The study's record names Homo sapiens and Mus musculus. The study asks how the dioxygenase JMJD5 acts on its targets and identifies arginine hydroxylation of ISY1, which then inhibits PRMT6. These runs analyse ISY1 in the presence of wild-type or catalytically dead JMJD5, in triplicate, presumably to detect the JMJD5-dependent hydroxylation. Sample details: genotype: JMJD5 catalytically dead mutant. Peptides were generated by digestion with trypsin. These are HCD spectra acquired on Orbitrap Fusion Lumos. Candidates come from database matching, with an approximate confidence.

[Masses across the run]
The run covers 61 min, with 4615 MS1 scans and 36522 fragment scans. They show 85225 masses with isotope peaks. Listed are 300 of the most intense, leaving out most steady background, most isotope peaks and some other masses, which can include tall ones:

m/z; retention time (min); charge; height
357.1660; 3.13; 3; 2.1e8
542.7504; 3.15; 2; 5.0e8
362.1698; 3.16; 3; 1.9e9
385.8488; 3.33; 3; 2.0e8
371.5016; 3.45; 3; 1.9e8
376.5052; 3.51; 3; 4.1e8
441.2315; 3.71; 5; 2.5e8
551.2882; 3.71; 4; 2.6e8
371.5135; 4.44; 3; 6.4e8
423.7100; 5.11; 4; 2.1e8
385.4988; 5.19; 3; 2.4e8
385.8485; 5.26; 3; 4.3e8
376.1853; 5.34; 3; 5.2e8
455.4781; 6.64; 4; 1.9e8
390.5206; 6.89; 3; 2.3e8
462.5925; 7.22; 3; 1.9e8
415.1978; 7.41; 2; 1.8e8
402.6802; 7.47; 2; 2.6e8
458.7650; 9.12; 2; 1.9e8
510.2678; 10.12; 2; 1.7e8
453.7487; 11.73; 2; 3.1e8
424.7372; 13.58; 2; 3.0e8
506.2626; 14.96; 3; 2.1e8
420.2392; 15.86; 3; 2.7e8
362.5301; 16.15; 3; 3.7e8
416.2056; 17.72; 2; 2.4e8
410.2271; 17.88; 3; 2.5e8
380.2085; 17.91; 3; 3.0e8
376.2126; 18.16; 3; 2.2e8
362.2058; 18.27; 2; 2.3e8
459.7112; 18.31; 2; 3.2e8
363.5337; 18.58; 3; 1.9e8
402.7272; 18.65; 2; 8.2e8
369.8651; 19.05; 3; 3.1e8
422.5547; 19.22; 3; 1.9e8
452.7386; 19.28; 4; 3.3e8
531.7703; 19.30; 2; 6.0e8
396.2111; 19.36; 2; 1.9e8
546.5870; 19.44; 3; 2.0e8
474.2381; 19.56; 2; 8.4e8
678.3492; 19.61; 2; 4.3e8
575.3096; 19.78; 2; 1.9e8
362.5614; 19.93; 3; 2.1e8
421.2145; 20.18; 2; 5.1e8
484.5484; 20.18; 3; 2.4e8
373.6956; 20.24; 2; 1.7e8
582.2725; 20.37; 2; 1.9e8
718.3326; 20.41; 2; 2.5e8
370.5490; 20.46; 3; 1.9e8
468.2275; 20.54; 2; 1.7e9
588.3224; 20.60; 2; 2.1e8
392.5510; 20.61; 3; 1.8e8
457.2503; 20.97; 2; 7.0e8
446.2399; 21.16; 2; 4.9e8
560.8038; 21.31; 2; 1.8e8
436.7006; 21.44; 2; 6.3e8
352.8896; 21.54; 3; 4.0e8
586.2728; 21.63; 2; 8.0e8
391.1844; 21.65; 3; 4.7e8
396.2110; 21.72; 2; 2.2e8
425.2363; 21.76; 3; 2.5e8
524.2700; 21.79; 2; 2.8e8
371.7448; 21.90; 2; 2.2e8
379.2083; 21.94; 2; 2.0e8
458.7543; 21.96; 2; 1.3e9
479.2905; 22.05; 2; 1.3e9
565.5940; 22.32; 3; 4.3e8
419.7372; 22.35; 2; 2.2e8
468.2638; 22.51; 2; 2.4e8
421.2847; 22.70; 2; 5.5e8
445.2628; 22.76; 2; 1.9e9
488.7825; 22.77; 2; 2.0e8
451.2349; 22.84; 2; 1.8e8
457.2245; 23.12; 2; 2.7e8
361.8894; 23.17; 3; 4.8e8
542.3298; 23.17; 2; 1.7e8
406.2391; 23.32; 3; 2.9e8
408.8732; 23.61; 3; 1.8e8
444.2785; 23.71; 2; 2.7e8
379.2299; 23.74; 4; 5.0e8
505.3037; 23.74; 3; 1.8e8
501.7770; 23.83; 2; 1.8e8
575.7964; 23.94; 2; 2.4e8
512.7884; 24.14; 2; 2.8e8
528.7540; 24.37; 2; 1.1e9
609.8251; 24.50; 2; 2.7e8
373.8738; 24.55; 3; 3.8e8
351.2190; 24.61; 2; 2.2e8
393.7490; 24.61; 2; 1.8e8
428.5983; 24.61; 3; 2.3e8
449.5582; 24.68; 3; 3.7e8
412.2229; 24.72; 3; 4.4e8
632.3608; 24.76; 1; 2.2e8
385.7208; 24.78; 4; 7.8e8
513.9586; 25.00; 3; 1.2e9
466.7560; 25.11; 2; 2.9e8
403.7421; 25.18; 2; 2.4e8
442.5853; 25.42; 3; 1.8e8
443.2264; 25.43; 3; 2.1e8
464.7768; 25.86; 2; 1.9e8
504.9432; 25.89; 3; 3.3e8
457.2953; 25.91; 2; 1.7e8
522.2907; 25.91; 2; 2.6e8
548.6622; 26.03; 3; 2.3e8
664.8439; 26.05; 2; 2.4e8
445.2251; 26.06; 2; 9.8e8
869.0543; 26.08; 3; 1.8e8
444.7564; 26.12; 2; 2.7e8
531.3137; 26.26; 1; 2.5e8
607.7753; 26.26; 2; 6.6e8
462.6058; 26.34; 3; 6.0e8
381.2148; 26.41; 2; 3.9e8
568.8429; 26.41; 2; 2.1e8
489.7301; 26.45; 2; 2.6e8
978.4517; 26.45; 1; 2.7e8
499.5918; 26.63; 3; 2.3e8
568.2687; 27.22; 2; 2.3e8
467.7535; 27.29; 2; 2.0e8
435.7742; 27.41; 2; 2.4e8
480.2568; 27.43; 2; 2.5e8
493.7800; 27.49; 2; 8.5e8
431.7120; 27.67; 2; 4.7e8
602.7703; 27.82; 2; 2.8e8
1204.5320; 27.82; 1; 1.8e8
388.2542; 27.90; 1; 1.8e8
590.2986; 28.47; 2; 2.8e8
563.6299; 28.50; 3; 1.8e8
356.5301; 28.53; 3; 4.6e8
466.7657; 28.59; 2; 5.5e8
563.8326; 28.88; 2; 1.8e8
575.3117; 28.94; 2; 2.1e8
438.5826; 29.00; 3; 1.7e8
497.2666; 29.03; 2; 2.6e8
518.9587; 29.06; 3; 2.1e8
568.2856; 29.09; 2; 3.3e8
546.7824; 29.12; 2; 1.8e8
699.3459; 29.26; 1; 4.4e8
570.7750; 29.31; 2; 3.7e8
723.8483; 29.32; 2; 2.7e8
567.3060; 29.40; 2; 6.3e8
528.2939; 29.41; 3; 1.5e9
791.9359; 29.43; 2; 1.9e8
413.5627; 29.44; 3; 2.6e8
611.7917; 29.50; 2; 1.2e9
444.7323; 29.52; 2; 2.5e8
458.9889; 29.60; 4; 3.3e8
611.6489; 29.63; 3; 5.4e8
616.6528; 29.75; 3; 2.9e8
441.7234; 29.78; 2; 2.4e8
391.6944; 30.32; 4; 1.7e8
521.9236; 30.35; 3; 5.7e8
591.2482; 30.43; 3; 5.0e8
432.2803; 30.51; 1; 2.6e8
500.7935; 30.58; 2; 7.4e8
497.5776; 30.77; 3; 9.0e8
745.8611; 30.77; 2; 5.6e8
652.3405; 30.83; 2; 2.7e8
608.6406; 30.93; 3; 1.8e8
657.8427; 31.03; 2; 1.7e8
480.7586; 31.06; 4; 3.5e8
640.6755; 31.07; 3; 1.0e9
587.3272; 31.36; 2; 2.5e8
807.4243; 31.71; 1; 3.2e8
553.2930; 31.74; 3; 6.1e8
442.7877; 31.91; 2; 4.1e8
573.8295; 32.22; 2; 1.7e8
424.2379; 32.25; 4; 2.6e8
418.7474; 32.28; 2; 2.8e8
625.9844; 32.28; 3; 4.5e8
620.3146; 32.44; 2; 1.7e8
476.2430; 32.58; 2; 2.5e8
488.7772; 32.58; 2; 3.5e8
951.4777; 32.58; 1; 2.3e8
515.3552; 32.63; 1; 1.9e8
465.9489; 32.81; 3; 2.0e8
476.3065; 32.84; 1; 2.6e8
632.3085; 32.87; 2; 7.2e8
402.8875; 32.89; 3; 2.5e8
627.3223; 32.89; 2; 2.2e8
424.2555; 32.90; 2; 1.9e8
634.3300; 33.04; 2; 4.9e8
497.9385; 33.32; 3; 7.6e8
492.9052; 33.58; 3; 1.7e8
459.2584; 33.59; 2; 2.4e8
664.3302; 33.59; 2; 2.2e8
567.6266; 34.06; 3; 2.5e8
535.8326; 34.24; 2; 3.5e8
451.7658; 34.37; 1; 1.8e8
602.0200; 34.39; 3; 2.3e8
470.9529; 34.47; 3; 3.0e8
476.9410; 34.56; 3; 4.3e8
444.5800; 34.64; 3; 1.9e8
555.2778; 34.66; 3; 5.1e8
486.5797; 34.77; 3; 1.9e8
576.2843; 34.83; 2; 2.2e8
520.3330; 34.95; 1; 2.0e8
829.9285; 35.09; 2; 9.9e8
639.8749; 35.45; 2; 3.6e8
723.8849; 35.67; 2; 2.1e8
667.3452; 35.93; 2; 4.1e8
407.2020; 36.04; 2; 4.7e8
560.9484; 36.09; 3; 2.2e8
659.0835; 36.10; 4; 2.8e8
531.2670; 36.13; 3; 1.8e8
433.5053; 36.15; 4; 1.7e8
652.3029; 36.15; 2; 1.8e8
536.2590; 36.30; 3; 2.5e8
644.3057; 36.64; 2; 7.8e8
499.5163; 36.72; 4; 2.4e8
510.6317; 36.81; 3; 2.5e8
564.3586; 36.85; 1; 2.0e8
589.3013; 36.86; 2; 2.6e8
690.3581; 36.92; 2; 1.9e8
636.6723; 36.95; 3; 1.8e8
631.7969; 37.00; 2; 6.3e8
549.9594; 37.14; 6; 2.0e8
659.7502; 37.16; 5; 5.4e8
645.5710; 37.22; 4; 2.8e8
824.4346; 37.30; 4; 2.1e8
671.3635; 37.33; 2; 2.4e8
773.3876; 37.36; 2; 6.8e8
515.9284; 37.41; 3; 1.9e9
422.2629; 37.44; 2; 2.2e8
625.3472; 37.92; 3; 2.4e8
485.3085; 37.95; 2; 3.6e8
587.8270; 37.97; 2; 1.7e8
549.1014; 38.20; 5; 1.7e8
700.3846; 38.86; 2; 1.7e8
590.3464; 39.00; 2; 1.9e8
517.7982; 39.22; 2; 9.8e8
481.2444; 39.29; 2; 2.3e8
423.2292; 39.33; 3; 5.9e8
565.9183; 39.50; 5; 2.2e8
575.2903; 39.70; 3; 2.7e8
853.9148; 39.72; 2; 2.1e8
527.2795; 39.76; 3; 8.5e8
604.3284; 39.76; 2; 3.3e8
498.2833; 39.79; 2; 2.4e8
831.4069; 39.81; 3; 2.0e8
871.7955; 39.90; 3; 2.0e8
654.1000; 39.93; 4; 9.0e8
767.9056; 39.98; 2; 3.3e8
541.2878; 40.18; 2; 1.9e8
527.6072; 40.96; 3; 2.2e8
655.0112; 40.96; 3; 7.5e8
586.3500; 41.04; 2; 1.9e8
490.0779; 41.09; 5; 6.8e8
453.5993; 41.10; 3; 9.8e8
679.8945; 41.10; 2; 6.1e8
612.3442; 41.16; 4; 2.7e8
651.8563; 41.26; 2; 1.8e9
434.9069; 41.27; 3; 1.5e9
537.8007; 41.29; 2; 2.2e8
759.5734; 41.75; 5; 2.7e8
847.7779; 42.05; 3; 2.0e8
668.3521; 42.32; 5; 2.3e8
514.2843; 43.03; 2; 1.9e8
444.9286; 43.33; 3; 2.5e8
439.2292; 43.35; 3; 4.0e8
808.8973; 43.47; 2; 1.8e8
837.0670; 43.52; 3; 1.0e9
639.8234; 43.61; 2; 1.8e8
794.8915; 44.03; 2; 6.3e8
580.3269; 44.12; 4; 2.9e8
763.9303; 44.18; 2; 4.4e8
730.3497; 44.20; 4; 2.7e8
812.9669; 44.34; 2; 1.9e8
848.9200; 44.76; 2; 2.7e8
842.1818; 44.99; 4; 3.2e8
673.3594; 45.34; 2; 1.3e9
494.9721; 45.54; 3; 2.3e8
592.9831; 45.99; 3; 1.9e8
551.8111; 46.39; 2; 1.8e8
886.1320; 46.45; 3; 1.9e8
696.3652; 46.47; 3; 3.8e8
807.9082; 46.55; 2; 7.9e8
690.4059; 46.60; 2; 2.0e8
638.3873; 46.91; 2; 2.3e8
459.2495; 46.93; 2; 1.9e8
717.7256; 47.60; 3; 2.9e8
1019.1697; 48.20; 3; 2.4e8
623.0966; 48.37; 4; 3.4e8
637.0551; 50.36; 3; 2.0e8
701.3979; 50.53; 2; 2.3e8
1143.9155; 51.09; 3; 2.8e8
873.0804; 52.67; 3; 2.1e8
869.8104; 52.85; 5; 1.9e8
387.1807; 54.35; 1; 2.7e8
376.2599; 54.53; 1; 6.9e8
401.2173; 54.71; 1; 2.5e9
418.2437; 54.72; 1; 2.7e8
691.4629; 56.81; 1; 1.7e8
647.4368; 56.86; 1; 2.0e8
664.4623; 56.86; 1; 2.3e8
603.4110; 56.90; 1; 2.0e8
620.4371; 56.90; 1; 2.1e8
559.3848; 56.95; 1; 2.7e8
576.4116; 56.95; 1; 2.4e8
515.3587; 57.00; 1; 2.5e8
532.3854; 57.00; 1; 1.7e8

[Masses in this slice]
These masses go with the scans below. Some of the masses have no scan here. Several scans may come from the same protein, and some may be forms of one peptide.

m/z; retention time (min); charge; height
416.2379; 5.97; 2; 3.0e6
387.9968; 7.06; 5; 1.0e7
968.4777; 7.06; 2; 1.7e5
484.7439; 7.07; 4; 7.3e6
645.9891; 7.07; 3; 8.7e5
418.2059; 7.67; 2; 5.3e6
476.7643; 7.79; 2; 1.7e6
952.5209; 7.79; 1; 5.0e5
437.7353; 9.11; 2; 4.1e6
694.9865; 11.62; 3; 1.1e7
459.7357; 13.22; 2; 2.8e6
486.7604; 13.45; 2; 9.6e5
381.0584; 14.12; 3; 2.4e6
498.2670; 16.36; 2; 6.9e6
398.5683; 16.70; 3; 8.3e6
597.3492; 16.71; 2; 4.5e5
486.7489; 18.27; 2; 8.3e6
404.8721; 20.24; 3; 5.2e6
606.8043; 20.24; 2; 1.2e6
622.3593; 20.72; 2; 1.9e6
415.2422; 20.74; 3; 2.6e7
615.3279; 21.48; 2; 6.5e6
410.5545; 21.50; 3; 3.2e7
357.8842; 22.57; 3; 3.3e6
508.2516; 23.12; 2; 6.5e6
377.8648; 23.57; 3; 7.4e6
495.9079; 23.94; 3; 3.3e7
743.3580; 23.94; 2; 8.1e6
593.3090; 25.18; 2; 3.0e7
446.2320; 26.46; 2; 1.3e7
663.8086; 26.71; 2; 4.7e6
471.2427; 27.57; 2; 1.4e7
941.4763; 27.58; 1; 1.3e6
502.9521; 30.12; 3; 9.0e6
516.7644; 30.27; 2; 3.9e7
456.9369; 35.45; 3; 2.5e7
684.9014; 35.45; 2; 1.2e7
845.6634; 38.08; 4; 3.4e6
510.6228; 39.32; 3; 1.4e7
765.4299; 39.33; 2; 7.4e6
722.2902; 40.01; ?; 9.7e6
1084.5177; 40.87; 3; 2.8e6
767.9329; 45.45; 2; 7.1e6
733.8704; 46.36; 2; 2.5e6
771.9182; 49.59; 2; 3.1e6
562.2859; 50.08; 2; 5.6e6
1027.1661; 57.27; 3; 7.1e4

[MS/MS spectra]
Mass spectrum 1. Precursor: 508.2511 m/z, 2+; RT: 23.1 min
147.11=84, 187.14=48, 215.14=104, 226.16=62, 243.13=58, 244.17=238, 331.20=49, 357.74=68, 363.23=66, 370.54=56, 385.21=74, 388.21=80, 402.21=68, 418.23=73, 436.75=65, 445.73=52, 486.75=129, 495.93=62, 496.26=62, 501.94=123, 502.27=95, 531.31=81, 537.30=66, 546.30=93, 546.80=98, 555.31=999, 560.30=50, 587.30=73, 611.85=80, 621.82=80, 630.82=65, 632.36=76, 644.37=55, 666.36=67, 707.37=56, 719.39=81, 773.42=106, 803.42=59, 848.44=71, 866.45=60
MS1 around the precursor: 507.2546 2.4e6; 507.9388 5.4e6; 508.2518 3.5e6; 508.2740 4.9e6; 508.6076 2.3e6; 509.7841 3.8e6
Labelled peaks: 147.11 = y1 | 560.30 = y5 | 707.37 = y6
Likeliest peptide: (+43.01)-HQFGNEIK (40%); else something else (60%)

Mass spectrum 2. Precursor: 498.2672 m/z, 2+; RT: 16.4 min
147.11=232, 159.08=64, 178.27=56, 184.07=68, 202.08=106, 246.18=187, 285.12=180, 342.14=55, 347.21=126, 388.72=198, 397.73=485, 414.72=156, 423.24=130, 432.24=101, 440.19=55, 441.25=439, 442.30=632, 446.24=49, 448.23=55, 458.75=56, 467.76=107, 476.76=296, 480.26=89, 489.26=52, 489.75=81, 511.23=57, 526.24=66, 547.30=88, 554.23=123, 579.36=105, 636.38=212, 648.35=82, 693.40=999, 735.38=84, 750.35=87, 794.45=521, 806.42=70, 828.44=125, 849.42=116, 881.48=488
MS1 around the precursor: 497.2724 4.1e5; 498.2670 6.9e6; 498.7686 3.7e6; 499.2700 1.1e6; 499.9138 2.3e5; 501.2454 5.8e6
Labelled peaks: 147.11 = y1 | 246.18 = y2 | 442.30 = y4 | 579.36 = y5 | 636.38 = y6 | 693.40 = y7 | 347.21 = y7^2 | 794.45 = y8 | 397.73 = y8^2 | 881.48 = y9 | 441.25 = y9^2 | 202.08 = b2 | 554.23 = b6 | 750.35 = b8 | 849.42 = b9 | 388.72 = y8-H2O^2 | 432.24 = y9-H2O^2 | 184.07 = b2-H2O | 285.12 = b3-H2O | 342.14 = b4-H2O | 526.24 = a6 | 489.26 = p-H2O^2 | 489.75 = p-NH3^2 | 159.08 = internal TG
Likeliest peptide: (+43.01)-ASTGGHPVVK (85%); else something else (15%)

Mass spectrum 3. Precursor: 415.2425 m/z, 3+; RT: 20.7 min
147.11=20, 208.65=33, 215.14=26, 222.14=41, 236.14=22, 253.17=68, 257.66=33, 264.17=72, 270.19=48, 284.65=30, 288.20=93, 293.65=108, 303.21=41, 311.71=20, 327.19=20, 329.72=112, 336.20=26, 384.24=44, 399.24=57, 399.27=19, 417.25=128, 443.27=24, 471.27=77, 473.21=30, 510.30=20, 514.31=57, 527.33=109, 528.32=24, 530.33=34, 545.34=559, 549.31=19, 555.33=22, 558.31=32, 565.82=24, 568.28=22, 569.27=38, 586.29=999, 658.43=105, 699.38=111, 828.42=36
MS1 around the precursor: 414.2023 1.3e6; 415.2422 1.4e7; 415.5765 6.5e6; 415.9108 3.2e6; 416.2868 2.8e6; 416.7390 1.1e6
Labelled peaks: 147.11 = y1 | 303.21 = y2 | 208.65 = y3^2 | 545.34 = y4 | 658.43 = y5 | 329.72 = y5^2 | 565.82 = y9^2 | 270.19 = b2 | 384.24 = b3 | 471.27 = b4 | 236.14 = b4^2 | 586.29 = b5 | 293.65 = b5^2 | 699.38 = b6 | 828.42 = b7 | 549.31 = b9^2 | 399.27 = y3-NH3 | 527.33 = y4-H2O | 528.32 = y4-NH3 | 264.17 = y4-H2O^2 | 253.17 = b2-NH3 | 568.28 = b5-H2O | 569.27 = b5-NH3 | 284.65 = b5-H2O^2 | 443.27 = a4 | 399.24 = internal ELR | 473.21 = internal RNSD
Likeliest peptide: LRNSDIELRK (99%)

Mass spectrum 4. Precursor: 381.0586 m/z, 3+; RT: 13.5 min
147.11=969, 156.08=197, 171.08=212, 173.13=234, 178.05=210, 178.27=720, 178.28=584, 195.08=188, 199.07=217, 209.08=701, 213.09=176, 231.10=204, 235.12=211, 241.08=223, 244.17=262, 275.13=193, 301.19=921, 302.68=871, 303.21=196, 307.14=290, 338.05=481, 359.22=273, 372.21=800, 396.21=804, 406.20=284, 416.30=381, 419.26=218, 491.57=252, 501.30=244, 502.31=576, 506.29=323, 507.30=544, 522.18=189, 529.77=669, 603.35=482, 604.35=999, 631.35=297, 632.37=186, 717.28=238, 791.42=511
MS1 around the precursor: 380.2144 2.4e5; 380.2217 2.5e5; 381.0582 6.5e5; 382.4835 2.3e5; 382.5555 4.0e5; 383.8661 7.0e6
Labelled peaks: none
Likeliest peptide: none found

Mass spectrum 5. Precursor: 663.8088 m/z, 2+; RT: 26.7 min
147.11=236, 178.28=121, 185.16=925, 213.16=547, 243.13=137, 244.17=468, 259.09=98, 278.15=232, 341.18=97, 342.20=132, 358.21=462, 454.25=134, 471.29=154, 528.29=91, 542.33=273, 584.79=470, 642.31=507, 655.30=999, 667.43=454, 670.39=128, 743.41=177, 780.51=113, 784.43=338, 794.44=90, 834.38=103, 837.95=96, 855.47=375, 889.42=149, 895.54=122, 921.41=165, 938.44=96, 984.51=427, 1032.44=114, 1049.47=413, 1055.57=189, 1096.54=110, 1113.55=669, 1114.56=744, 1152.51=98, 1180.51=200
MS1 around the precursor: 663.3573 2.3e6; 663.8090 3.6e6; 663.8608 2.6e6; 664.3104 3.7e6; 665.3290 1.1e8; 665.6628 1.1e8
Labelled peaks: 147.11 = y1 | 278.15 = y2 | 584.79 = y9^2 | 834.38 = b6 | 921.41 = b7 | 1049.47 = b8 | 1180.51 = b9 | 1032.44 = b8-NH3 | 1152.51 = a9 | 655.30 = p-NH3^2
Likeliest peptide: (+43.01)-DLERYNSQMK (70%); else something else (30%)

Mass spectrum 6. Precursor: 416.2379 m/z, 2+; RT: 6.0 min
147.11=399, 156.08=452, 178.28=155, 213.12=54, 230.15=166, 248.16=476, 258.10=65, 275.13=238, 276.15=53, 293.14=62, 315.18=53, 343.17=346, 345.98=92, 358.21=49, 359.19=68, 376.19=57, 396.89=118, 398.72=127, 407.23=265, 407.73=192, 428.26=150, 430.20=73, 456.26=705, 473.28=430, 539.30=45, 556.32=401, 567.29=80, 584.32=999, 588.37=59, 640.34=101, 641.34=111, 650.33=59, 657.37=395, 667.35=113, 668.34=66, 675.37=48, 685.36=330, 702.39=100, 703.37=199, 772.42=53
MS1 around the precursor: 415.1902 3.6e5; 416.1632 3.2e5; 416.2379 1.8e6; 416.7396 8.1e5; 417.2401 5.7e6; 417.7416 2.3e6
Labelled peaks: 147.11 = y1 | 248.16 = y2 | 675.37 = y6 | 343.17 = b3 | 456.26 = b4 | 584.32 = b5 | 685.36 = b6 | 230.15 = y2-H2O | 358.21 = y3-H2O | 359.19 = y3-NH3 | 567.29 = b5-NH3 | 667.35 = b6-H2O | 668.34 = b6-NH3 | 315.18 = a3 | 428.26 = a4 | 556.32 = a5 | 657.37 = a6 | 407.23 = p-H2O^2 | 407.73 = p-NH3^2
Likeliest peptide: RGELQTK (99%)

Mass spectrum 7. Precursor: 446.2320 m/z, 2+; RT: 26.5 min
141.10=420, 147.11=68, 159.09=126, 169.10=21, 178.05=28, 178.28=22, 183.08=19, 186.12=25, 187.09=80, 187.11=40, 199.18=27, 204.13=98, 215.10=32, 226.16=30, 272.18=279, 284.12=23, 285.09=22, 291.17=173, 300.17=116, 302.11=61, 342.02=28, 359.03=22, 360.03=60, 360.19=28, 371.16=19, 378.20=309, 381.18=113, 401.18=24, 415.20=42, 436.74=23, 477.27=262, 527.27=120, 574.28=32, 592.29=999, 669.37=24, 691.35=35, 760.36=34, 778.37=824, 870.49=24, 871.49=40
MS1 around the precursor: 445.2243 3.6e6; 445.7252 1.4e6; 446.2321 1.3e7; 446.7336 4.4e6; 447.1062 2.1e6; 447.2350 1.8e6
Labelled peaks: 147.11 = y1 | 204.13 = y2 | 291.17 = y3 | 378.20 = y4 | 477.27 = y5 | 592.29 = y6 | 778.37 = y7 | 300.17 = b2 | 415.20 = b3 | 186.12 = y2-H2O | 187.11 = y2-NH3 | 360.19 = y4-H2O | 574.28 = y6-H2O | 760.36 = y7-H2O | 381.18 = y7-NH3^2 | 272.18 = a2 | 215.10 = internal DV | 302.11 = internal WD | 401.18 = internal WDV | 159.09 = imm W
Likeliest peptide: IWDVSSGK (99%)

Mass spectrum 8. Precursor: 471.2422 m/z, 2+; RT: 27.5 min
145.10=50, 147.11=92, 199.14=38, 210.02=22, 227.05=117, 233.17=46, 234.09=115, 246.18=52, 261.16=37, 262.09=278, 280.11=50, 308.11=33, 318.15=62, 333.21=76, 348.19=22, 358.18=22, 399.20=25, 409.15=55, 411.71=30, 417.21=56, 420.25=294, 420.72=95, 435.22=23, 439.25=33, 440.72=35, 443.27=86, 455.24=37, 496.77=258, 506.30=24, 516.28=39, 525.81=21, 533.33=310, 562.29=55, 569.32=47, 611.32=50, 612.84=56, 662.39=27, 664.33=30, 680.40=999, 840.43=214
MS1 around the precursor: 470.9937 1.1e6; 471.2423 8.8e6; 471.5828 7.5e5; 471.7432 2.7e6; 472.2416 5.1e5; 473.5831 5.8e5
Labelled peaks: 147.11 = y1 | 246.18 = y2 | 333.21 = y3 | 420.25 = y4 | 533.33 = y5 | 680.40 = y6 | 840.43 = y7 | 420.72 = y7^2 | 262.09 = b2 | 409.15 = b3 | 662.39 = y6-H2O | 411.71 = y7-H2O^2 | 234.09 = a2 | 233.17 = internal FI-CO | 261.16 = internal FI | 280.11 = internal C(+57.02)F-CO | 308.11 = internal C(+57.02)F | 348.19 = internal FIS | 435.22 = internal FISS
Likeliest peptide: TC(+57.02)FISSVK (99%)

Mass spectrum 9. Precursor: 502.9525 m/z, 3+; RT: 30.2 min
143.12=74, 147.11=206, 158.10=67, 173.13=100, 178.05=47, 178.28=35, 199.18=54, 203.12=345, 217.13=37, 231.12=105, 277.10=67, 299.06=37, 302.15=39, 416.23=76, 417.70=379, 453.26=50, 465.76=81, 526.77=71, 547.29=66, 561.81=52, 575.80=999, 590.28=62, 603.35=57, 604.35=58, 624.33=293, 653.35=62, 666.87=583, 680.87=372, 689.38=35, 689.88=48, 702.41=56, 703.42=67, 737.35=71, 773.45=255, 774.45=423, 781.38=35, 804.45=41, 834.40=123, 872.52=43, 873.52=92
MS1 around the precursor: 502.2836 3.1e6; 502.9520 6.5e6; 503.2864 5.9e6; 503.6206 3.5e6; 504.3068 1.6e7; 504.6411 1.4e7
Labelled peaks: 147.11 = y1 | 416.23 = b6^2 | 465.76 = b7^2 | 547.29 = b8^2 | 575.80 = b9^2 | 624.33 = b10^2 | 680.87 = b11^2
Likeliest peptide: LRREFEVYGPIK (99%)
Likely interfering peptide: MVAVNLATGK (2+), giving 231.12 = b2 | 302.15 = b3 | 603.35 = y6 | 702.41 = y7 | 773.45 = y8 | 872.52 = y9

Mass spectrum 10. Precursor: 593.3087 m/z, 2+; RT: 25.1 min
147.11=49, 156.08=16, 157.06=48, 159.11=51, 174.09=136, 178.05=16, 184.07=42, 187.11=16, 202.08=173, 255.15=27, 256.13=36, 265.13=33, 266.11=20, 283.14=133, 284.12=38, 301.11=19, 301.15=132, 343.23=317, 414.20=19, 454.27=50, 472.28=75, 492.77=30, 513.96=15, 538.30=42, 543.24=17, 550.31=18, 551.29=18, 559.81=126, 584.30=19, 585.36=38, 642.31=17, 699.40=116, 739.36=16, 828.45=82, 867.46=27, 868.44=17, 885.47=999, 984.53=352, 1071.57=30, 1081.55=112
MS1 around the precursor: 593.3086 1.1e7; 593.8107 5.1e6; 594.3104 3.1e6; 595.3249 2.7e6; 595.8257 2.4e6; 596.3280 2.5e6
Labelled peaks: 147.11 = y1 | 343.23 = y3 | 472.28 = y4 | 585.36 = y5 | 699.40 = y6 | 828.45 = y7 | 885.47 = y8 | 984.53 = y9 | 492.77 = y9^2 | 1071.57 = y10 | 202.08 = b2 | 301.15 = b3 | 454.27 = y4-H2O | 867.46 = y8-H2O | 868.44 = y8-NH3 | 184.07 = b2-H2O | 283.14 = b3-H2O | 284.12 = b3-NH3 | 174.09 = a2 | 584.30 = p-H2O^2 | 159.11 = internal SV-CO | 187.11 = internal SV | 301.11 = internal GEN | 414.20 = internal GENI
Likeliest peptide: NSVGENIEPVK (99%)

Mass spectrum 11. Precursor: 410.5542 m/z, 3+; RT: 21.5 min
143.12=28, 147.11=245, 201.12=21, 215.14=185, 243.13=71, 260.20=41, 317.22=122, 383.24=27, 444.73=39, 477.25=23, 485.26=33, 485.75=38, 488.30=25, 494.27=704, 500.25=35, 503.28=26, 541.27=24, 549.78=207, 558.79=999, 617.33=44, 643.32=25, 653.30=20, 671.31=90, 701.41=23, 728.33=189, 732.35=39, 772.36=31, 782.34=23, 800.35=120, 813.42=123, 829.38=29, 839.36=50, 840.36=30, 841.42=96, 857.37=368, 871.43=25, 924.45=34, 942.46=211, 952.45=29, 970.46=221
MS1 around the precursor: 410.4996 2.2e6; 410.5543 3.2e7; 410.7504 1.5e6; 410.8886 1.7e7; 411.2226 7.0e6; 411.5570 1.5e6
Labelled peaks: 147.11 = y1 | 260.20 = y2 | 317.22 = y3 | 503.28 = y5 | 617.33 = y6 | 732.35 = y7 | 444.73 = y8^2 | 494.27 = y9^2 | 558.79 = y10^2 | 243.13 = b2 | 970.46 = b9 | 871.43 = y8-NH3 | 485.26 = y9-H2O^2 | 485.75 = y9-NH3^2 | 549.78 = y10-H2O^2 | 952.45 = b9-H2O | 215.14 = a2 | 942.46 = a9 | 500.25 = internal EVRD
Likeliest peptide: IEVRDNGEGIK (99%)

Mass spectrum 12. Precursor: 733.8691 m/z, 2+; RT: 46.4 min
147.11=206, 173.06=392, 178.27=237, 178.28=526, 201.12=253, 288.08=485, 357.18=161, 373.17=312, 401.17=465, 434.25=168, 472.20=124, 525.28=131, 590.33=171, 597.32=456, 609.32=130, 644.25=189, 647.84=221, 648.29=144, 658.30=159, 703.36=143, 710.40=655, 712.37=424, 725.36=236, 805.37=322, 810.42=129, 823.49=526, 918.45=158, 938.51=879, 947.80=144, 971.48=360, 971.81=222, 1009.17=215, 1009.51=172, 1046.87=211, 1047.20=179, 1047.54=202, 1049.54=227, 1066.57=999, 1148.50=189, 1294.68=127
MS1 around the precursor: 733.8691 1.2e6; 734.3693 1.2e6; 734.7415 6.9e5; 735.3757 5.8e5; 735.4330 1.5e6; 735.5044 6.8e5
Labelled peaks: 147.11 = y1 | 434.25 = y3 | 597.32 = y4 | 710.40 = y5 | 823.49 = y6 | 938.51 = y7 | 1066.57 = y8 | 590.33 = y9^2 | 1294.68 = y10 | 647.84 = y10^2 | 173.06 = b1 | 288.08 = b2 | 401.17 = b3 | 644.25 = b5 | 1049.54 = y8-NH3 | 525.28 = y8-NH3^2 | 373.17 = a3 | 725.36 = p-NH3^2 | 357.18 = internal DIQ | 472.20 = internal DIQD
Likeliest peptide: (+43.01)-EDIQDIIYRMK (90%)

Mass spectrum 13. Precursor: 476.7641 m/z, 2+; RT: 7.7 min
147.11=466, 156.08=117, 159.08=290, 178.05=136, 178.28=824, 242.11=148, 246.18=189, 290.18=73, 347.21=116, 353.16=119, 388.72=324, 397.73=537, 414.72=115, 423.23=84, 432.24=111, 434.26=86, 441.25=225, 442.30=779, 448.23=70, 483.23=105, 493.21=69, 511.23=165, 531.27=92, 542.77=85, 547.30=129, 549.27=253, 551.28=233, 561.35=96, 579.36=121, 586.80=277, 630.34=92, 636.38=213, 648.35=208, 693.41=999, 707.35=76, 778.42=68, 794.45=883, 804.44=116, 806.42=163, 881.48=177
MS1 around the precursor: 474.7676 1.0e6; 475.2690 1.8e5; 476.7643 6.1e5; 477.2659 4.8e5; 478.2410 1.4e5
Relative to scan 2, this peptide measures about 43.01 Da lighter. Shared peaks include scan 2's y5, y6, y7, y7^2, y8, y8^2, y9 and y9^2. Shifted by that mass: that scan's b2 to 159.08, b6 to 511.23, b8 to 707.35, b9 to 806.42.
Labelled peaks: 147.11 = y1 | 246.18 = y2 | 442.30 = y4 | 579.36 = y5 | 290.18 = y5^2 | 636.38 = y6 | 693.41 = y7 | 347.21 = y7^2 | 794.45 = y8 | 397.73 = y8^2 | 881.48 = y9 | 441.25 = y9^2 | 159.08 = b2 | 511.23 = b6 | 707.35 = b8 | 806.42 = b9 | 388.72 = y8-H2O^2 | 432.24 = y9-H2O^2 | 242.11 = b3-H2O | 493.21 = b6-H2O | 483.23 = a6 | 778.42 = a9 | 353.16 = internal TGGH
Likeliest peptide: ASTGGHPVVK (99%)

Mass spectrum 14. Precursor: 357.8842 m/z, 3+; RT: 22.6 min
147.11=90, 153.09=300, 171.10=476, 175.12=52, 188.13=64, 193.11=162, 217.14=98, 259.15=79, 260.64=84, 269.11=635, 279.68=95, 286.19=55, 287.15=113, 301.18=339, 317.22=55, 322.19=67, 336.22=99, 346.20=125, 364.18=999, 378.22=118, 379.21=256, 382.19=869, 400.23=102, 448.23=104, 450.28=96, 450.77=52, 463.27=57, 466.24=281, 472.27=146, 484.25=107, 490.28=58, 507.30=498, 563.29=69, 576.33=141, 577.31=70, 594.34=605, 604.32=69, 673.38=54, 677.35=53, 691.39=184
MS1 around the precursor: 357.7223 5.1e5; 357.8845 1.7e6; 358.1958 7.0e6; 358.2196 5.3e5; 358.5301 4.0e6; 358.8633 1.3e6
Labelled peaks: none
Likeliest peptide: no reliable match

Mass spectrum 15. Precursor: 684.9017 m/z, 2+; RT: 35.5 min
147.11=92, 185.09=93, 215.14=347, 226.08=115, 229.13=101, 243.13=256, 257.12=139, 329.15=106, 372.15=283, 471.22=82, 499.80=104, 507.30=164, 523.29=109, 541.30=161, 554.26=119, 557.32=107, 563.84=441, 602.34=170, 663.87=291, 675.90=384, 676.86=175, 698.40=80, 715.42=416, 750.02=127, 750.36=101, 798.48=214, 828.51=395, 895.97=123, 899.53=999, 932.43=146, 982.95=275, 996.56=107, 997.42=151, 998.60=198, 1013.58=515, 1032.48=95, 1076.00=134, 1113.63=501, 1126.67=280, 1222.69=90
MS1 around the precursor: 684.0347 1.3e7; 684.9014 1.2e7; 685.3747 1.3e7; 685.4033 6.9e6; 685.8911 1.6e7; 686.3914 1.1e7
Labelled peaks: 147.11 = y1 | 602.34 = y5 | 715.42 = y6 | 828.51 = y7 | 1013.58 = y9 | 507.30 = y9^2 | 1126.67 = y10 | 563.84 = y10^2 | 243.13 = b2 | 541.30 = b5 | 1222.69 = b11 | 698.40 = y6-NH3 | 996.56 = y9-NH3 | 523.29 = b5-H2O | 215.14 = a2 | 675.90 = p-H2O^2
Likeliest peptide: EILNAILNRNAK (99%)

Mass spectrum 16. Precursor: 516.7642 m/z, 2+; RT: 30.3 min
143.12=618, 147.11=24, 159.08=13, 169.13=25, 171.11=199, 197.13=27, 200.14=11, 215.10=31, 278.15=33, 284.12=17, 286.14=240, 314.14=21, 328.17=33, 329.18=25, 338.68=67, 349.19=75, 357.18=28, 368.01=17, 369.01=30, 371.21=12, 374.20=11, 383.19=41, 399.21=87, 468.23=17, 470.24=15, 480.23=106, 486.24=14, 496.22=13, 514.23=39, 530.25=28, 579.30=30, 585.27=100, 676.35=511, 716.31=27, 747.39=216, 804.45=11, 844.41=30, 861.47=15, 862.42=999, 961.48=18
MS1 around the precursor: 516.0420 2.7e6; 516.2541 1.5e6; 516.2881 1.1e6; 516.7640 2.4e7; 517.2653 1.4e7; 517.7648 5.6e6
Labelled peaks: 147.11 = y1 | 278.15 = y2 | 349.19 = y3 | 480.23 = y4 | 579.30 = y5 | 676.35 = y6 | 338.68 = y6^2 | 747.39 = y7 | 374.20 = y7^2 | 862.42 = y8 | 961.48 = y9 | 171.11 = b2 | 286.14 = b3 | 357.18 = b4 | 844.41 = y8-H2O | 143.12 = a2 | 329.18 = a4 | 169.13 = internal PV-CO | 197.13 = internal PV | 215.10 = internal VD | 284.12 = internal DAP | 328.17 = internal PVM | 383.19 = internal VDAP | 399.21 = internal APVM | 530.25 = internal PVMAM
Likeliest peptide: AVDAPVMAMK (99%)

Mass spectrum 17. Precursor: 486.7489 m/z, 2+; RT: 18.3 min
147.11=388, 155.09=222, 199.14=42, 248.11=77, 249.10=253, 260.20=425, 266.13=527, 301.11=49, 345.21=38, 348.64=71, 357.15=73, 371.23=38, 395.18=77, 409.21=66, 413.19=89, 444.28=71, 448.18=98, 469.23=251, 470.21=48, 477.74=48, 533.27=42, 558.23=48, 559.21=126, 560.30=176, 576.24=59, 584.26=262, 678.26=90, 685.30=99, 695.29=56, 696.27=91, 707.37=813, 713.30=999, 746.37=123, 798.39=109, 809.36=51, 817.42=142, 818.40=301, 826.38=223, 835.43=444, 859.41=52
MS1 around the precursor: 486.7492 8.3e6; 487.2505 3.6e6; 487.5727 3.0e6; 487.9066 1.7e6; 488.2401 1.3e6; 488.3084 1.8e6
Labelled peaks: 147.11 = y1 | 260.20 = y2 | 560.30 = y5 | 707.37 = y6 | 835.43 = y7 | 266.13 = b2 | 413.19 = b3 | 470.21 = b4 | 584.26 = b5 | 713.30 = b6 | 357.15 = b6^2 | 826.38 = b7 | 371.23 = y3-H2O | 817.42 = y7-H2O | 818.40 = y7-NH3 | 409.21 = y7-H2O^2 | 248.11 = b2-H2O | 249.10 = b2-NH3 | 395.18 = b3-H2O | 695.29 = b6-H2O | 696.27 = b6-NH3 | 348.64 = b6-NH3^2 | 809.36 = b7-NH3 | 685.30 = a6 | 798.39 = a7 | 477.74 = p-H2O^2 | 301.11 = internal GNE | 448.18 = internal FGNE
Likeliest peptide: HQFGNEIK (99%)

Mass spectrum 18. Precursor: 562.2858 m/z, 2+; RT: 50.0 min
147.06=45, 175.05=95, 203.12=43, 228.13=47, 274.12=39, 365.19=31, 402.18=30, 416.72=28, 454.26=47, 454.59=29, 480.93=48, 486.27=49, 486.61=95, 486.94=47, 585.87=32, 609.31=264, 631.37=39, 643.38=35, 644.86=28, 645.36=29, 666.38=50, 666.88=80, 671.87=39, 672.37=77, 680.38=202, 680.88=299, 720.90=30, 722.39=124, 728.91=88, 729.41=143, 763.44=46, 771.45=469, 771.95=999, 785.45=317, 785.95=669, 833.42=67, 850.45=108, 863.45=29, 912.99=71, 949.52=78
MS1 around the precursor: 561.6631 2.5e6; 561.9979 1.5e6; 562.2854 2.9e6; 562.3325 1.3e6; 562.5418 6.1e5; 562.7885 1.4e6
Labelled peaks: 365.19 = y3 | 609.31 = y5 | 722.39 = y6 | 850.45 = y7 | 949.52 = y8 | 175.05 = b1 | 274.12 = b2 | 402.18 = b3 | 833.42 = y7-NH3 | 416.72 = y7-H2O^2 | 147.06 = a1
Likeliest peptide: (+43.01)-MVQIPFSMK (90%)

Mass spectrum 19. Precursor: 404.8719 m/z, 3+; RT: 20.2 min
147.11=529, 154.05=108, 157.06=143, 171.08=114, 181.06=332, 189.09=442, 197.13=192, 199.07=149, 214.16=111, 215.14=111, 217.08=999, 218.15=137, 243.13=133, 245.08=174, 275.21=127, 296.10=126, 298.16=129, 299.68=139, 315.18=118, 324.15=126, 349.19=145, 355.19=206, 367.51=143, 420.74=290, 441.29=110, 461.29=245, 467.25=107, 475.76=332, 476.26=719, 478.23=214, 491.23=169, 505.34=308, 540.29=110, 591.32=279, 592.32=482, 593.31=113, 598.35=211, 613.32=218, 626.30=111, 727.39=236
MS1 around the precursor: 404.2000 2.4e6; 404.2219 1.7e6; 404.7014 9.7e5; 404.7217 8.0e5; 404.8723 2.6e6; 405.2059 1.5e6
Labelled peaks: 147.11 = y1 | 275.21 = y2 | 461.29 = y3 | 598.35 = y4 | 299.68 = y4^2 | 727.39 = y5 | 420.74 = y6^2 | 245.08 = b2 | 355.19 = y5-H2O^2 | 475.76 = y7-H2O^2 | 476.26 = y7-NH3^2 | 540.29 = y8-H2O^2 | 217.08 = a2 | 215.14 = internal IE-CO | 243.13 = internal IE | 315.18 = internal WK | 324.15 = internal HW
Likeliest peptide: DEQIEHWKK (99%)

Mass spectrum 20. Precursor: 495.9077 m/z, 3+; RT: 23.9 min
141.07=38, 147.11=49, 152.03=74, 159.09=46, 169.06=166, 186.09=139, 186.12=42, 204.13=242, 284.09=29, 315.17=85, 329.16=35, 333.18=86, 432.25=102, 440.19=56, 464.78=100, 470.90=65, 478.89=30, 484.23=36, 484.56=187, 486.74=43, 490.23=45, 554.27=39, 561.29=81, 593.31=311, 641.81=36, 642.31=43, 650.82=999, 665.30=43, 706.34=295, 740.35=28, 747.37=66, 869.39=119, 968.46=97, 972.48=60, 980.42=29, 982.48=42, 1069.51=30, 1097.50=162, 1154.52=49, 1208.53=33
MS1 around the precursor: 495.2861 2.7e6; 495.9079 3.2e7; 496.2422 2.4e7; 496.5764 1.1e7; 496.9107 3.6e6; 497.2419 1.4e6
Labelled peaks: 147.11 = y1 | 204.13 = y2 | 333.18 = y3 | 432.25 = y4 | 561.29 = y5 | 747.37 = y6 | 972.48 = y8 | 486.74 = y8^2 | 593.31 = y10^2 | 650.82 = y11^2 | 186.09 = b2 | 186.12 = y2-H2O | 315.17 = y3-H2O | 641.81 = y11-H2O^2 | 642.31 = y11-NH3^2 | 706.34 = y12-NH3^2 | 169.06 = b2-NH3 | 284.09 = b3-NH3 | 490.23 = p-NH3^3 | 329.16 = internal DGR | 159.09 = imm W
Likeliest peptide: GQDGRPQWEVEGK (99%)

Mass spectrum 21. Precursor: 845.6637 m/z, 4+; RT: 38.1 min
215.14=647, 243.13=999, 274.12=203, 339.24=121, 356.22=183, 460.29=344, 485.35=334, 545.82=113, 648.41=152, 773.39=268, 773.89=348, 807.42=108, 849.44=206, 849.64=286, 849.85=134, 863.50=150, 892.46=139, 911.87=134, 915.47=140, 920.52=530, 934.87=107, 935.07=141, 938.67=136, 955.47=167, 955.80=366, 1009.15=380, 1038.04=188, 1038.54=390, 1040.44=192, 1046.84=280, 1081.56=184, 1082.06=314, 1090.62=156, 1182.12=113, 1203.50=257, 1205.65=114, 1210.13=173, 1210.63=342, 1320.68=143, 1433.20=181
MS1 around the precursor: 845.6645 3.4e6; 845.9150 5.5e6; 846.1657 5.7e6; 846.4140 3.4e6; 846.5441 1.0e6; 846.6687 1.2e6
Labelled peaks: 485.35 = y4 | 648.41 = y5 | 863.50 = y7 | 920.52 = y8 | 1090.62 = y10 | 545.82 = y10^2 | 1205.65 = y11 | 1320.68 = y12 | 1038.04 = y19^2 | 1081.56 = y20^2 | 1210.13 = y23^2 | 955.47 = y27^3 | 243.13 = b2 | 356.22 = b3 | 215.14 = a2 | 274.12 = internal LC(+57.02) | 339.24 = internal PLK | 955.80 = y27^3 isotope | 1038.54 = y19^2 isotope | 1082.06 = y20^2 isotope | 1210.63 = y23^2 isotope
Likeliest peptide: LELC(+57.02)SDDQGSLSPARETSIDDGLGSQYPLKK (90%)

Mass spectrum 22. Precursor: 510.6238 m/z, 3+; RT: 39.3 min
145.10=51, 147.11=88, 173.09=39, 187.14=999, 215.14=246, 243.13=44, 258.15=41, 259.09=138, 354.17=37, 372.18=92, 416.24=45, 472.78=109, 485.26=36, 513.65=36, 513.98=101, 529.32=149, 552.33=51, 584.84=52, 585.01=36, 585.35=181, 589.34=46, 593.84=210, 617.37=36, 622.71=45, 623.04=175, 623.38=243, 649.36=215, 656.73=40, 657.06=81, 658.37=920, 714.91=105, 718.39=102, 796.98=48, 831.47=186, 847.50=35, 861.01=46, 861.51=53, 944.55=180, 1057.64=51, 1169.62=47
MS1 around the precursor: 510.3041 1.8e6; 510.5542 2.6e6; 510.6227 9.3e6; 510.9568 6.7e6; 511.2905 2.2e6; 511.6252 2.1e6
Labelled peaks: 147.11 = y1 | 589.34 = y5 | 718.39 = y6 | 831.47 = y7 | 416.24 = y7^2 | 944.55 = y8 | 472.78 = y8^2 | 1057.64 = y9 | 529.32 = y9^2 | 593.84 = y10^2 | 658.37 = y11^2 | 714.91 = y12^2 | 215.14 = b2 | 584.84 = b10^2 | 258.15 = y2-NH3 | 173.09 = y3-NH3^2 | 649.36 = y11-H2O^2 | 187.14 = a2 | 243.13 = internal LE | 259.09 = internal EE | 354.17 = internal LEE-H2O | 372.18 = internal LEE | 485.26 = internal LEEI
Likeliest peptide: TLEEILLERASQK (99%)

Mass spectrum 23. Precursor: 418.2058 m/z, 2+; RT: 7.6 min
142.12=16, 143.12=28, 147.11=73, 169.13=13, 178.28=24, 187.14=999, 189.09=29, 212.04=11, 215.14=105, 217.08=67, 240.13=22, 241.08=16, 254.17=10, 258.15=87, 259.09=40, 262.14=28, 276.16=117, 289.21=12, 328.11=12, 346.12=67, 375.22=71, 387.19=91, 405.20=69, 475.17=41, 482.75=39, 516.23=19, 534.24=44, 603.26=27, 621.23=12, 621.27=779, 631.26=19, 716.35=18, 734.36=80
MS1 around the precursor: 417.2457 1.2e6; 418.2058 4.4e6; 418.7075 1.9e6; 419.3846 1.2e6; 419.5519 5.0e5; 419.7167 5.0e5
Labelled peaks: 147.11 = y1 | 276.16 = y2 | 405.20 = y3 | 534.24 = y4 | 621.27 = y5 | 734.36 = y6 | 215.14 = b2 | 258.15 = y2-H2O | 387.19 = y3-H2O | 516.23 = y4-H2O | 603.26 = y5-H2O | 716.35 = y6-H2O | 187.14 = a2 | 189.09 = internal SE-CO | 217.08 = internal SE | 241.08 = internal EE-H2O | 259.09 = internal EE | 328.11 = internal SEE-H2O | 346.12 = internal SEE | 475.17 = internal SEEE
Likeliest peptide: TLSEEEK (99%)

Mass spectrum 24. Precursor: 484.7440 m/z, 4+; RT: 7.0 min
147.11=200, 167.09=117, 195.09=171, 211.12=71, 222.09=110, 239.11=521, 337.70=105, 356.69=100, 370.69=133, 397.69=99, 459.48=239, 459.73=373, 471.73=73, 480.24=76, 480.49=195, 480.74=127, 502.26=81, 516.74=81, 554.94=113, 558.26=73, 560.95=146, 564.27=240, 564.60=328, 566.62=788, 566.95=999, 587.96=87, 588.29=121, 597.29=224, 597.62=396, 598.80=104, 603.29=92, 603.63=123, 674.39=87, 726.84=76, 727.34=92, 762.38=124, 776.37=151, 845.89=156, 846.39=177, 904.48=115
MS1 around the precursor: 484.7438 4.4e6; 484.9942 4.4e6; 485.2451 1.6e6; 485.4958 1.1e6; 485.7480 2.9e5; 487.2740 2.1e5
Labelled peaks: 147.11 = y1 | 674.39 = y7 | 337.70 = y7^2 | 904.48 = y9 | 598.80 = y11^2 | 566.62 = y15^3 | 459.48 = y16^4 | 239.11 = b2 | 370.69 = b6^2 | 516.74 = b8^2 | 845.89 = b15^2 | 564.27 = b15^3 | 597.29 = b16^3 | 558.26 = b9-H2O^2 | 211.12 = a2 | 480.24 = p-H2O^4 | 480.49 = p-NH3^4 | 502.26 = internal HHRA | 459.73 = y16^4 isotope | 480.74 = p-NH3^4 isotope | 564.60 = b15^3 isotope | 566.95 = y15^3 isotope | 597.62 = b16^3 isotope | 846.39 = b15^2 isotope
Likeliest peptide: THHRAHYETEGSRGAVK (90%)

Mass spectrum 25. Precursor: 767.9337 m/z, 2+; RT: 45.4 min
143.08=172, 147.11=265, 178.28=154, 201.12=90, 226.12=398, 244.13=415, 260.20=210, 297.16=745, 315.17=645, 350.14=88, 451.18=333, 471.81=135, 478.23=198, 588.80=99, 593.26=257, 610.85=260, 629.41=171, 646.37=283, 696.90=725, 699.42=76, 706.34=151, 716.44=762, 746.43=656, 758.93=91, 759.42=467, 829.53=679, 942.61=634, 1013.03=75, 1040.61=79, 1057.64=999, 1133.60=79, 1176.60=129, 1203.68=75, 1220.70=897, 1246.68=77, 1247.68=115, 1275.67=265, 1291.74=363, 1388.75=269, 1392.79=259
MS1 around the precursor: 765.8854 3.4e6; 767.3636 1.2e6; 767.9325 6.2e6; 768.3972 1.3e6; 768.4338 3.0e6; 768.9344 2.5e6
Labelled peaks: 147.11 = y1 | 260.20 = y2 | 629.41 = y5 | 716.44 = y6 | 829.53 = y7 | 942.61 = y8 | 471.81 = y8^2 | 1057.64 = y9 | 1220.70 = y10 | 610.85 = y10^2 | 1291.74 = y11 | 646.37 = y11^2 | 1392.79 = y12 | 696.90 = y12^2 | 143.08 = b1 | 244.13 = b2 | 315.17 = b3 | 478.23 = b4 | 593.26 = b5 | 706.34 = b6 | 1176.60 = b10 | 588.80 = b10^2 | 1275.67 = b11 | 1388.75 = b12 | 699.42 = y6-NH3 | 1040.61 = y9-NH3 | 1203.68 = y10-NH3 | 226.12 = b2-H2O | 297.16 = b3-H2O | 1247.68 = a11 | 758.93 = p-H2O^2 | 759.42 = p-NH3^2 | 201.12 = internal LS | 350.14 = internal AYD | 451.18 = internal TAYD
Likeliest peptide: (+43.01)-VTAYDLLSNRVIK (90%)

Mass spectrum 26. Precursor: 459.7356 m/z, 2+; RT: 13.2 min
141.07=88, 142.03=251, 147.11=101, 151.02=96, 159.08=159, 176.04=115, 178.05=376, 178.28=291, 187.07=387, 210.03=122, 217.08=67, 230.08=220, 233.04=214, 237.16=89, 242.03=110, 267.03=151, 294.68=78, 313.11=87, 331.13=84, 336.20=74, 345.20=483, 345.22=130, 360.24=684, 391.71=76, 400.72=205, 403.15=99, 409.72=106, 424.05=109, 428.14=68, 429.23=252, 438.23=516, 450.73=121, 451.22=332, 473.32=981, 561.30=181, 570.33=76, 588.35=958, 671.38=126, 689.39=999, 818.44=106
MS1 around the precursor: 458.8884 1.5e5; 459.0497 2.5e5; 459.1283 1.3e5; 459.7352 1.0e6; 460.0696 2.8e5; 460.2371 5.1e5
Labelled peaks: 147.11 = y1 | 360.24 = y3 | 473.32 = y4 | 237.16 = y4^2 | 588.35 = y5 | 294.68 = y5^2 | 689.39 = y6 | 345.20 = y6^2 | 818.44 = y7 | 409.72 = y7^2 | 230.08 = b2 | 331.13 = b3 | 570.33 = y5-H2O | 671.38 = y6-H2O | 336.20 = y6-H2O^2 | 400.72 = y7-H2O^2 | 313.11 = b3-H2O | 428.14 = b4-H2O | 450.73 = p-H2O^2 | 451.22 = p-NH3^2 | 217.08 = internal TD
Likeliest peptide: (+43.01)-GETDIGRK (90%)

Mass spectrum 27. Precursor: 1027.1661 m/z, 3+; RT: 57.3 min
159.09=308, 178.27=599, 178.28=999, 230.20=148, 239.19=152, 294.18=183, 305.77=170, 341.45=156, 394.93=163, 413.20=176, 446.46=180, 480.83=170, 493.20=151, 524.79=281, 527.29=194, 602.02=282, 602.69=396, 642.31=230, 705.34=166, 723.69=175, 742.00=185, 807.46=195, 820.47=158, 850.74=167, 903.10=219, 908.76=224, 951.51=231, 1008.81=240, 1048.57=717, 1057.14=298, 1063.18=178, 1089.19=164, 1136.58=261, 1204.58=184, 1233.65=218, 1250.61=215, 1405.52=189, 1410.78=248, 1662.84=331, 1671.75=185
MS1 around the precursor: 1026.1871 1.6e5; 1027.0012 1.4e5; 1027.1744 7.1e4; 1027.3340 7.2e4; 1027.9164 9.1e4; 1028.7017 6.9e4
Labelled peaks: none
Likeliest peptide: none found

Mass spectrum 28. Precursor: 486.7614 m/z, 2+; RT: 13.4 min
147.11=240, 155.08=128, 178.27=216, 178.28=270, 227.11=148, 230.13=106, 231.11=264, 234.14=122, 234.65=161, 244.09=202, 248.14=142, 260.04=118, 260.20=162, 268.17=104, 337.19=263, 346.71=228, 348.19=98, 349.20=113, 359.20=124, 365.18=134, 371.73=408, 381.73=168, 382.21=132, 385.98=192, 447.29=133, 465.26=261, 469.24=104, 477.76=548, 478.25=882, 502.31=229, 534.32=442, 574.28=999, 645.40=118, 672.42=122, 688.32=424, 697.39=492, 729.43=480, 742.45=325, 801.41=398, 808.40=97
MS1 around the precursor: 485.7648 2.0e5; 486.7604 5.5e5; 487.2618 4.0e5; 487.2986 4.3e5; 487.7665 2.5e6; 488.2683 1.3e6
Labelled peaks: 147.11 = y1 | 447.29 = y4 | 534.32 = y5 | 697.39 = y6 | 349.20 = y6^2 | 808.40 = b7-H2O | 248.14 = a2 | 477.76 = p-H2O^2 | 478.25 = p-NH3^2
Likeliest peptide: QFYSTAKK (80%); else something else (20%)

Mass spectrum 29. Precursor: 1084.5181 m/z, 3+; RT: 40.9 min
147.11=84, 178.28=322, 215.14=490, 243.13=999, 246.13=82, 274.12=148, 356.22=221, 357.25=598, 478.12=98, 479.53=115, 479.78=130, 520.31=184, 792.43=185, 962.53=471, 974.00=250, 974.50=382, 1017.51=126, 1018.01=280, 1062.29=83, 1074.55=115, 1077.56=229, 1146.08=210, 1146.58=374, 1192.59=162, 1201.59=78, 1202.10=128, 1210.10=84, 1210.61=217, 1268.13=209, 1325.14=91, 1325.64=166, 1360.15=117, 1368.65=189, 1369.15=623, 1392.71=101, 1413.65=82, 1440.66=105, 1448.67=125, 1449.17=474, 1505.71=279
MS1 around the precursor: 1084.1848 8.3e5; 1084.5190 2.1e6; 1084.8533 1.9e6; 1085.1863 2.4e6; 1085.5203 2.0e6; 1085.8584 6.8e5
Compared with scan 21, this peptide measures about 128.09 Da lighter. Shared peaks include scan 21's b2 and b3. Moved by the same mass: scan 21's y4 to 357.25 (y3 here), y5 to 520.31 (y4 here), y8 to 792.43 (y7 here), y10 to 962.53 (y9 here), y11 to 1077.56 (y10 here).
Labelled peaks: 147.11 = y1 | 357.25 = y3 | 520.31 = y4 | 792.43 = y7 | 962.53 = y9 | 1077.56 = y10 | 1192.59 = y11 | 1392.71 = y13 | 974.00 = y18^2 | 1017.51 = y19^2 | 1146.08 = y22^2 | 1210.10 = y23^2 | 1325.14 = y25^2 | 1368.65 = y26^2 | 1448.67 = y27^2 | 243.13 = b2 | 356.22 = b3 | 1201.59 = y23-NH3^2 | 1360.15 = y26-NH3^2 | 215.14 = a2 | 246.13 = internal LC(+57.02)-CO | 274.12 = internal LC(+57.02) | 478.12 = internal C(+57.02)SDD | 974.50 = y18^2 isotope | 1018.01 = y19^2 isotope | 1146.58 = y22^2 isotope | 1202.10 = y23-NH3^2 isotope | 1210.61 = y23^2 isotope | 1325.64 = y25^2 isotope
Likeliest peptide: LELC(+57.02)SDDQGSLSPARETSIDDGLGSQYPLK (99%)

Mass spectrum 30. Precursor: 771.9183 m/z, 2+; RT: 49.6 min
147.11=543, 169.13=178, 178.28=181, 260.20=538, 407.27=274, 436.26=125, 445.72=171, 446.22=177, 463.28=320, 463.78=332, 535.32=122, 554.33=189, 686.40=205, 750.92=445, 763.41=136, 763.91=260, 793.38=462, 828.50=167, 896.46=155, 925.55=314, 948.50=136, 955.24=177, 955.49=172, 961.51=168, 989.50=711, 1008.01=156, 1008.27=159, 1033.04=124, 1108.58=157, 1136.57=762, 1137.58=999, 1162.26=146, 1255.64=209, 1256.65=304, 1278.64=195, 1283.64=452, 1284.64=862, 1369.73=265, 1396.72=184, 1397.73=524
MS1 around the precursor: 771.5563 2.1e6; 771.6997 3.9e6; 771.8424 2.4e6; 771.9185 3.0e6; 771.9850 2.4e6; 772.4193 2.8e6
Labelled peaks: 147.11 = y1 | 260.20 = y2 | 407.27 = y3 | 554.33 = y4 | 793.38 = b6 | 445.72 = b7^2 | 989.50 = b8 | 1136.57 = b9 | 1283.64 = b10 | 1396.72 = b11 | 961.51 = a8 | 1108.58 = a9 | 1255.64 = a10 | 763.41 = p-NH3^2 | 446.22 = b7^2 isotope | 1137.58 = b9 isotope | 1256.65 = a10 isotope
Likeliest peptide: (+43.01)-ESTRLYPVFFLK (35%); else something else (65%)

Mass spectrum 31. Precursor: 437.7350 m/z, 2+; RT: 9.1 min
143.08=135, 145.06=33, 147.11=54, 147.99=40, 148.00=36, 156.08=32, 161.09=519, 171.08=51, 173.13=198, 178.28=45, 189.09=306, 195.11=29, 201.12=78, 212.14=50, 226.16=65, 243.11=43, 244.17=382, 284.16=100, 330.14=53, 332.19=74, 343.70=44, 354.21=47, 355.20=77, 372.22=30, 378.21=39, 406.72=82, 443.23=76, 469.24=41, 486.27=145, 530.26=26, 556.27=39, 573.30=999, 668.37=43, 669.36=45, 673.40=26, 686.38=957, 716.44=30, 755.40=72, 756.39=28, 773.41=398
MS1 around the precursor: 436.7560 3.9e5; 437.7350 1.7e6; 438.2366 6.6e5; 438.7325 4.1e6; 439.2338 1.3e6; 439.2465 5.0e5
Labelled peaks: 147.11 = y1 | 244.17 = y2 | 372.22 = y3 | 486.27 = y4 | 573.30 = y5 | 686.38 = y6 | 343.70 = y6^2 | 773.41 = y7 | 189.09 = b2 | 226.16 = y2-H2O | 354.21 = y3-H2O | 355.20 = y3-NH3 | 469.24 = y4-NH3 | 556.27 = y5-NH3 | 668.37 = y6-H2O | 669.36 = y6-NH3 | 755.40 = y7-H2O | 756.39 = y7-NH3 | 378.21 = y7-H2O^2 | 171.08 = b2-H2O | 284.16 = b3-H2O | 161.09 = a2 | 173.13 = internal SL-CO | 201.12 = internal SL | 243.11 = internal NQ | 330.14 = internal SNQ | 443.23 = internal LSNQ
Likeliest peptide: TSLSNQPK (99%)

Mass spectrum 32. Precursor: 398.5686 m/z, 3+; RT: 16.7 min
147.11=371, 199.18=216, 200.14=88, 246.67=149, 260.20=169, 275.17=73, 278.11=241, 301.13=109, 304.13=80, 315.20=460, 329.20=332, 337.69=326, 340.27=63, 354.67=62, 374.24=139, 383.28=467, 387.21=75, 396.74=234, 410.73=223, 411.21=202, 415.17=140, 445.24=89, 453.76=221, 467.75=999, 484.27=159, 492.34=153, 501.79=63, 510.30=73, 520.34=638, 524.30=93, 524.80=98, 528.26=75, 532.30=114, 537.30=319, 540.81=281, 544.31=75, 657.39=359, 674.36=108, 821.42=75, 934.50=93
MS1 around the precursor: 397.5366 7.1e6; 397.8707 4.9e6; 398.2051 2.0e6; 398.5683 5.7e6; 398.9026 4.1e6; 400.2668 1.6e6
Labelled peaks: 147.11 = y1 | 260.20 = y2 | 374.24 = y3 | 537.30 = y4 | 674.36 = y5 | 337.69 = y5^2 | 484.27 = y7^2 | 540.81 = y8^2 | 383.28 = b3 | 520.34 = b4 | 657.39 = b5 | 329.20 = b5^2 | 410.73 = b6^2 | 934.50 = b7 | 467.75 = b7^2 | 524.30 = b8^2 | 532.30 = y8-NH3^2 | 199.18 = a2 | 492.34 = a4 | 278.11 = internal YN | 301.13 = internal HY | 415.17 = internal HYN | 528.26 = internal HYNL | 544.31 = internal IRHH | 524.80 = b8^2 isotope
Likeliest peptide: LIRHHYNLK (99%)

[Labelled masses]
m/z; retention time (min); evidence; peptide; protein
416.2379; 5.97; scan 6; RGELQTK; ZC3H11A
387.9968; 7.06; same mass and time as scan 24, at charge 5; THHRAHYETEGSRGAVK; NFATC3
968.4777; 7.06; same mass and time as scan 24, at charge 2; THHRAHYETEGSRGAVK; NFATC3
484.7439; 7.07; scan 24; THHRAHYETEGSRGAVK; NFATC3
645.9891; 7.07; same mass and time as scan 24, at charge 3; THHRAHYETEGSRGAVK; NFATC3
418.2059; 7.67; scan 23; TLSEEEK; PMS1 (or a close relative)
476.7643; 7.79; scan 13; ASTGGHPVVK; NFATC3
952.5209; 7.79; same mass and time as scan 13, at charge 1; ASTGGHPVVK; NFATC3
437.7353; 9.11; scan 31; TSLSNQPK; PMS1
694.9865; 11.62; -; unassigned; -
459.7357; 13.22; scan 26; (+43.01)-GETDIGRK; NFATC3 (or a close relative)
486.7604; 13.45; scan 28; QFYSTAKK (uncertain); PMS1, if the peptide is right
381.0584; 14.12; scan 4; unassigned; -
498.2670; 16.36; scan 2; (+43.01)-ASTGGHPVVK; NFATC3
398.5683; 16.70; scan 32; LIRHHYNLK; PMS1
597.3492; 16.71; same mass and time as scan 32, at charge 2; LIRHHYNLK; PMS1
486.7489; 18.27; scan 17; HQFGNEIK; PMS1
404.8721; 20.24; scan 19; DEQIEHWKK; KDM1A
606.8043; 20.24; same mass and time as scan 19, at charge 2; DEQIEHWKK; KDM1A
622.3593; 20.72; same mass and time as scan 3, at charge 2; LRNSDIELRK; NFATC3 (or a close relative)
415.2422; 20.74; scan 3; LRNSDIELRK; NFATC3 (or a close relative)
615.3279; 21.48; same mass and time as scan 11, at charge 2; IEVRDNGEGIK; PMS1
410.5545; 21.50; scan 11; IEVRDNGEGIK; PMS1
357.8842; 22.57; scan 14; unassigned; -
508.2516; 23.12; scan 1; (+43.01)-HQFGNEIK (only a guess); PMS1, if the peptide is right
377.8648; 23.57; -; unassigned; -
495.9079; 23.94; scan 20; GQDGRPQWEVEGK; NFATC3
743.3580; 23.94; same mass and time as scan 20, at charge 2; GQDGRPQWEVEGK; NFATC3
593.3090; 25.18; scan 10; NSVGENIEPVK; PMS1
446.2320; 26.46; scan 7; IWDVSSGK; WDR5
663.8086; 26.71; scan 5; (+43.01)-DLERYNSQMK (uncertain); PMS1, if the peptide is right
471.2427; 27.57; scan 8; TC(+57.02)FISSVK; PMS1
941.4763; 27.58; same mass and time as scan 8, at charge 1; TC(+57.02)FISSVK; PMS1
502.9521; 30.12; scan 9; LRREFEVYGPIK; SNRNP70
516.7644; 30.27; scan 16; AVDAPVMAMK; PMS1
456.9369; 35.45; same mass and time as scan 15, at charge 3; EILNAILNRNAK; PMS1
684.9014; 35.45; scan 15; EILNAILNRNAK; PMS1
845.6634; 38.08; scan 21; LELC(+57.02)SDDQGSLSPARETSIDDGLGSQYPLKK; NFATC3
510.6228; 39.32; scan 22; TLEEILLERASQK; ZC3H11A
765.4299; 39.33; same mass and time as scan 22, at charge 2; TLEEILLERASQK; ZC3H11A
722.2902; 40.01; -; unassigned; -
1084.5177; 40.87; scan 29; LELC(+57.02)SDDQGSLSPARETSIDDGLGSQYPLK; NFATC3
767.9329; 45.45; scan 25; (+43.01)-VTAYDLLSNRVIK; PMS1
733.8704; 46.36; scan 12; (+43.01)-EDIQDIIYRMK; PMS1
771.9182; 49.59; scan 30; (+43.01)-ESTRLYPVFFLK (only a guess); PMS1, if the peptide is right
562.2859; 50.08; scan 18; (+43.01)-MVQIPFSMK; PMS1
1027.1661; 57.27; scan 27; unassigned; -

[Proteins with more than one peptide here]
- Scans 2, 3, 13, 20, 21, 24, 26 and 29: 7 peptides of Nuclear factor of activated T-cells, cytoplasmic 3 (NFATC3, Q12968). These scans cover residues 355-385, 441-467, 543-560 and 637-649 of its 1075 residues. 2 of the peptides could also come from a close relative.
- Scans 6 and 22: 2 peptides of Zinc finger CCCH domain-containing protein 11A (ZC3H11A, O75152). These scans cover residues 360-379 of its 810 residues.
- Scans 8, 10, 11, 12, 15, 16, 17, 18, 23, 25, 31 and 32: 12 peptides of PMS1 protein homolog 1 (PMS1, P54277). These scans cover residues 52-72, 275-283, 456-463, 506-516, 560-572, 611-617, 670-677, 696-704, 852-863 and 895-913 of its 932 residues. 1 of the peptides could also come from a close relative. Scans 1, 5, 28 and 30 may belong here too.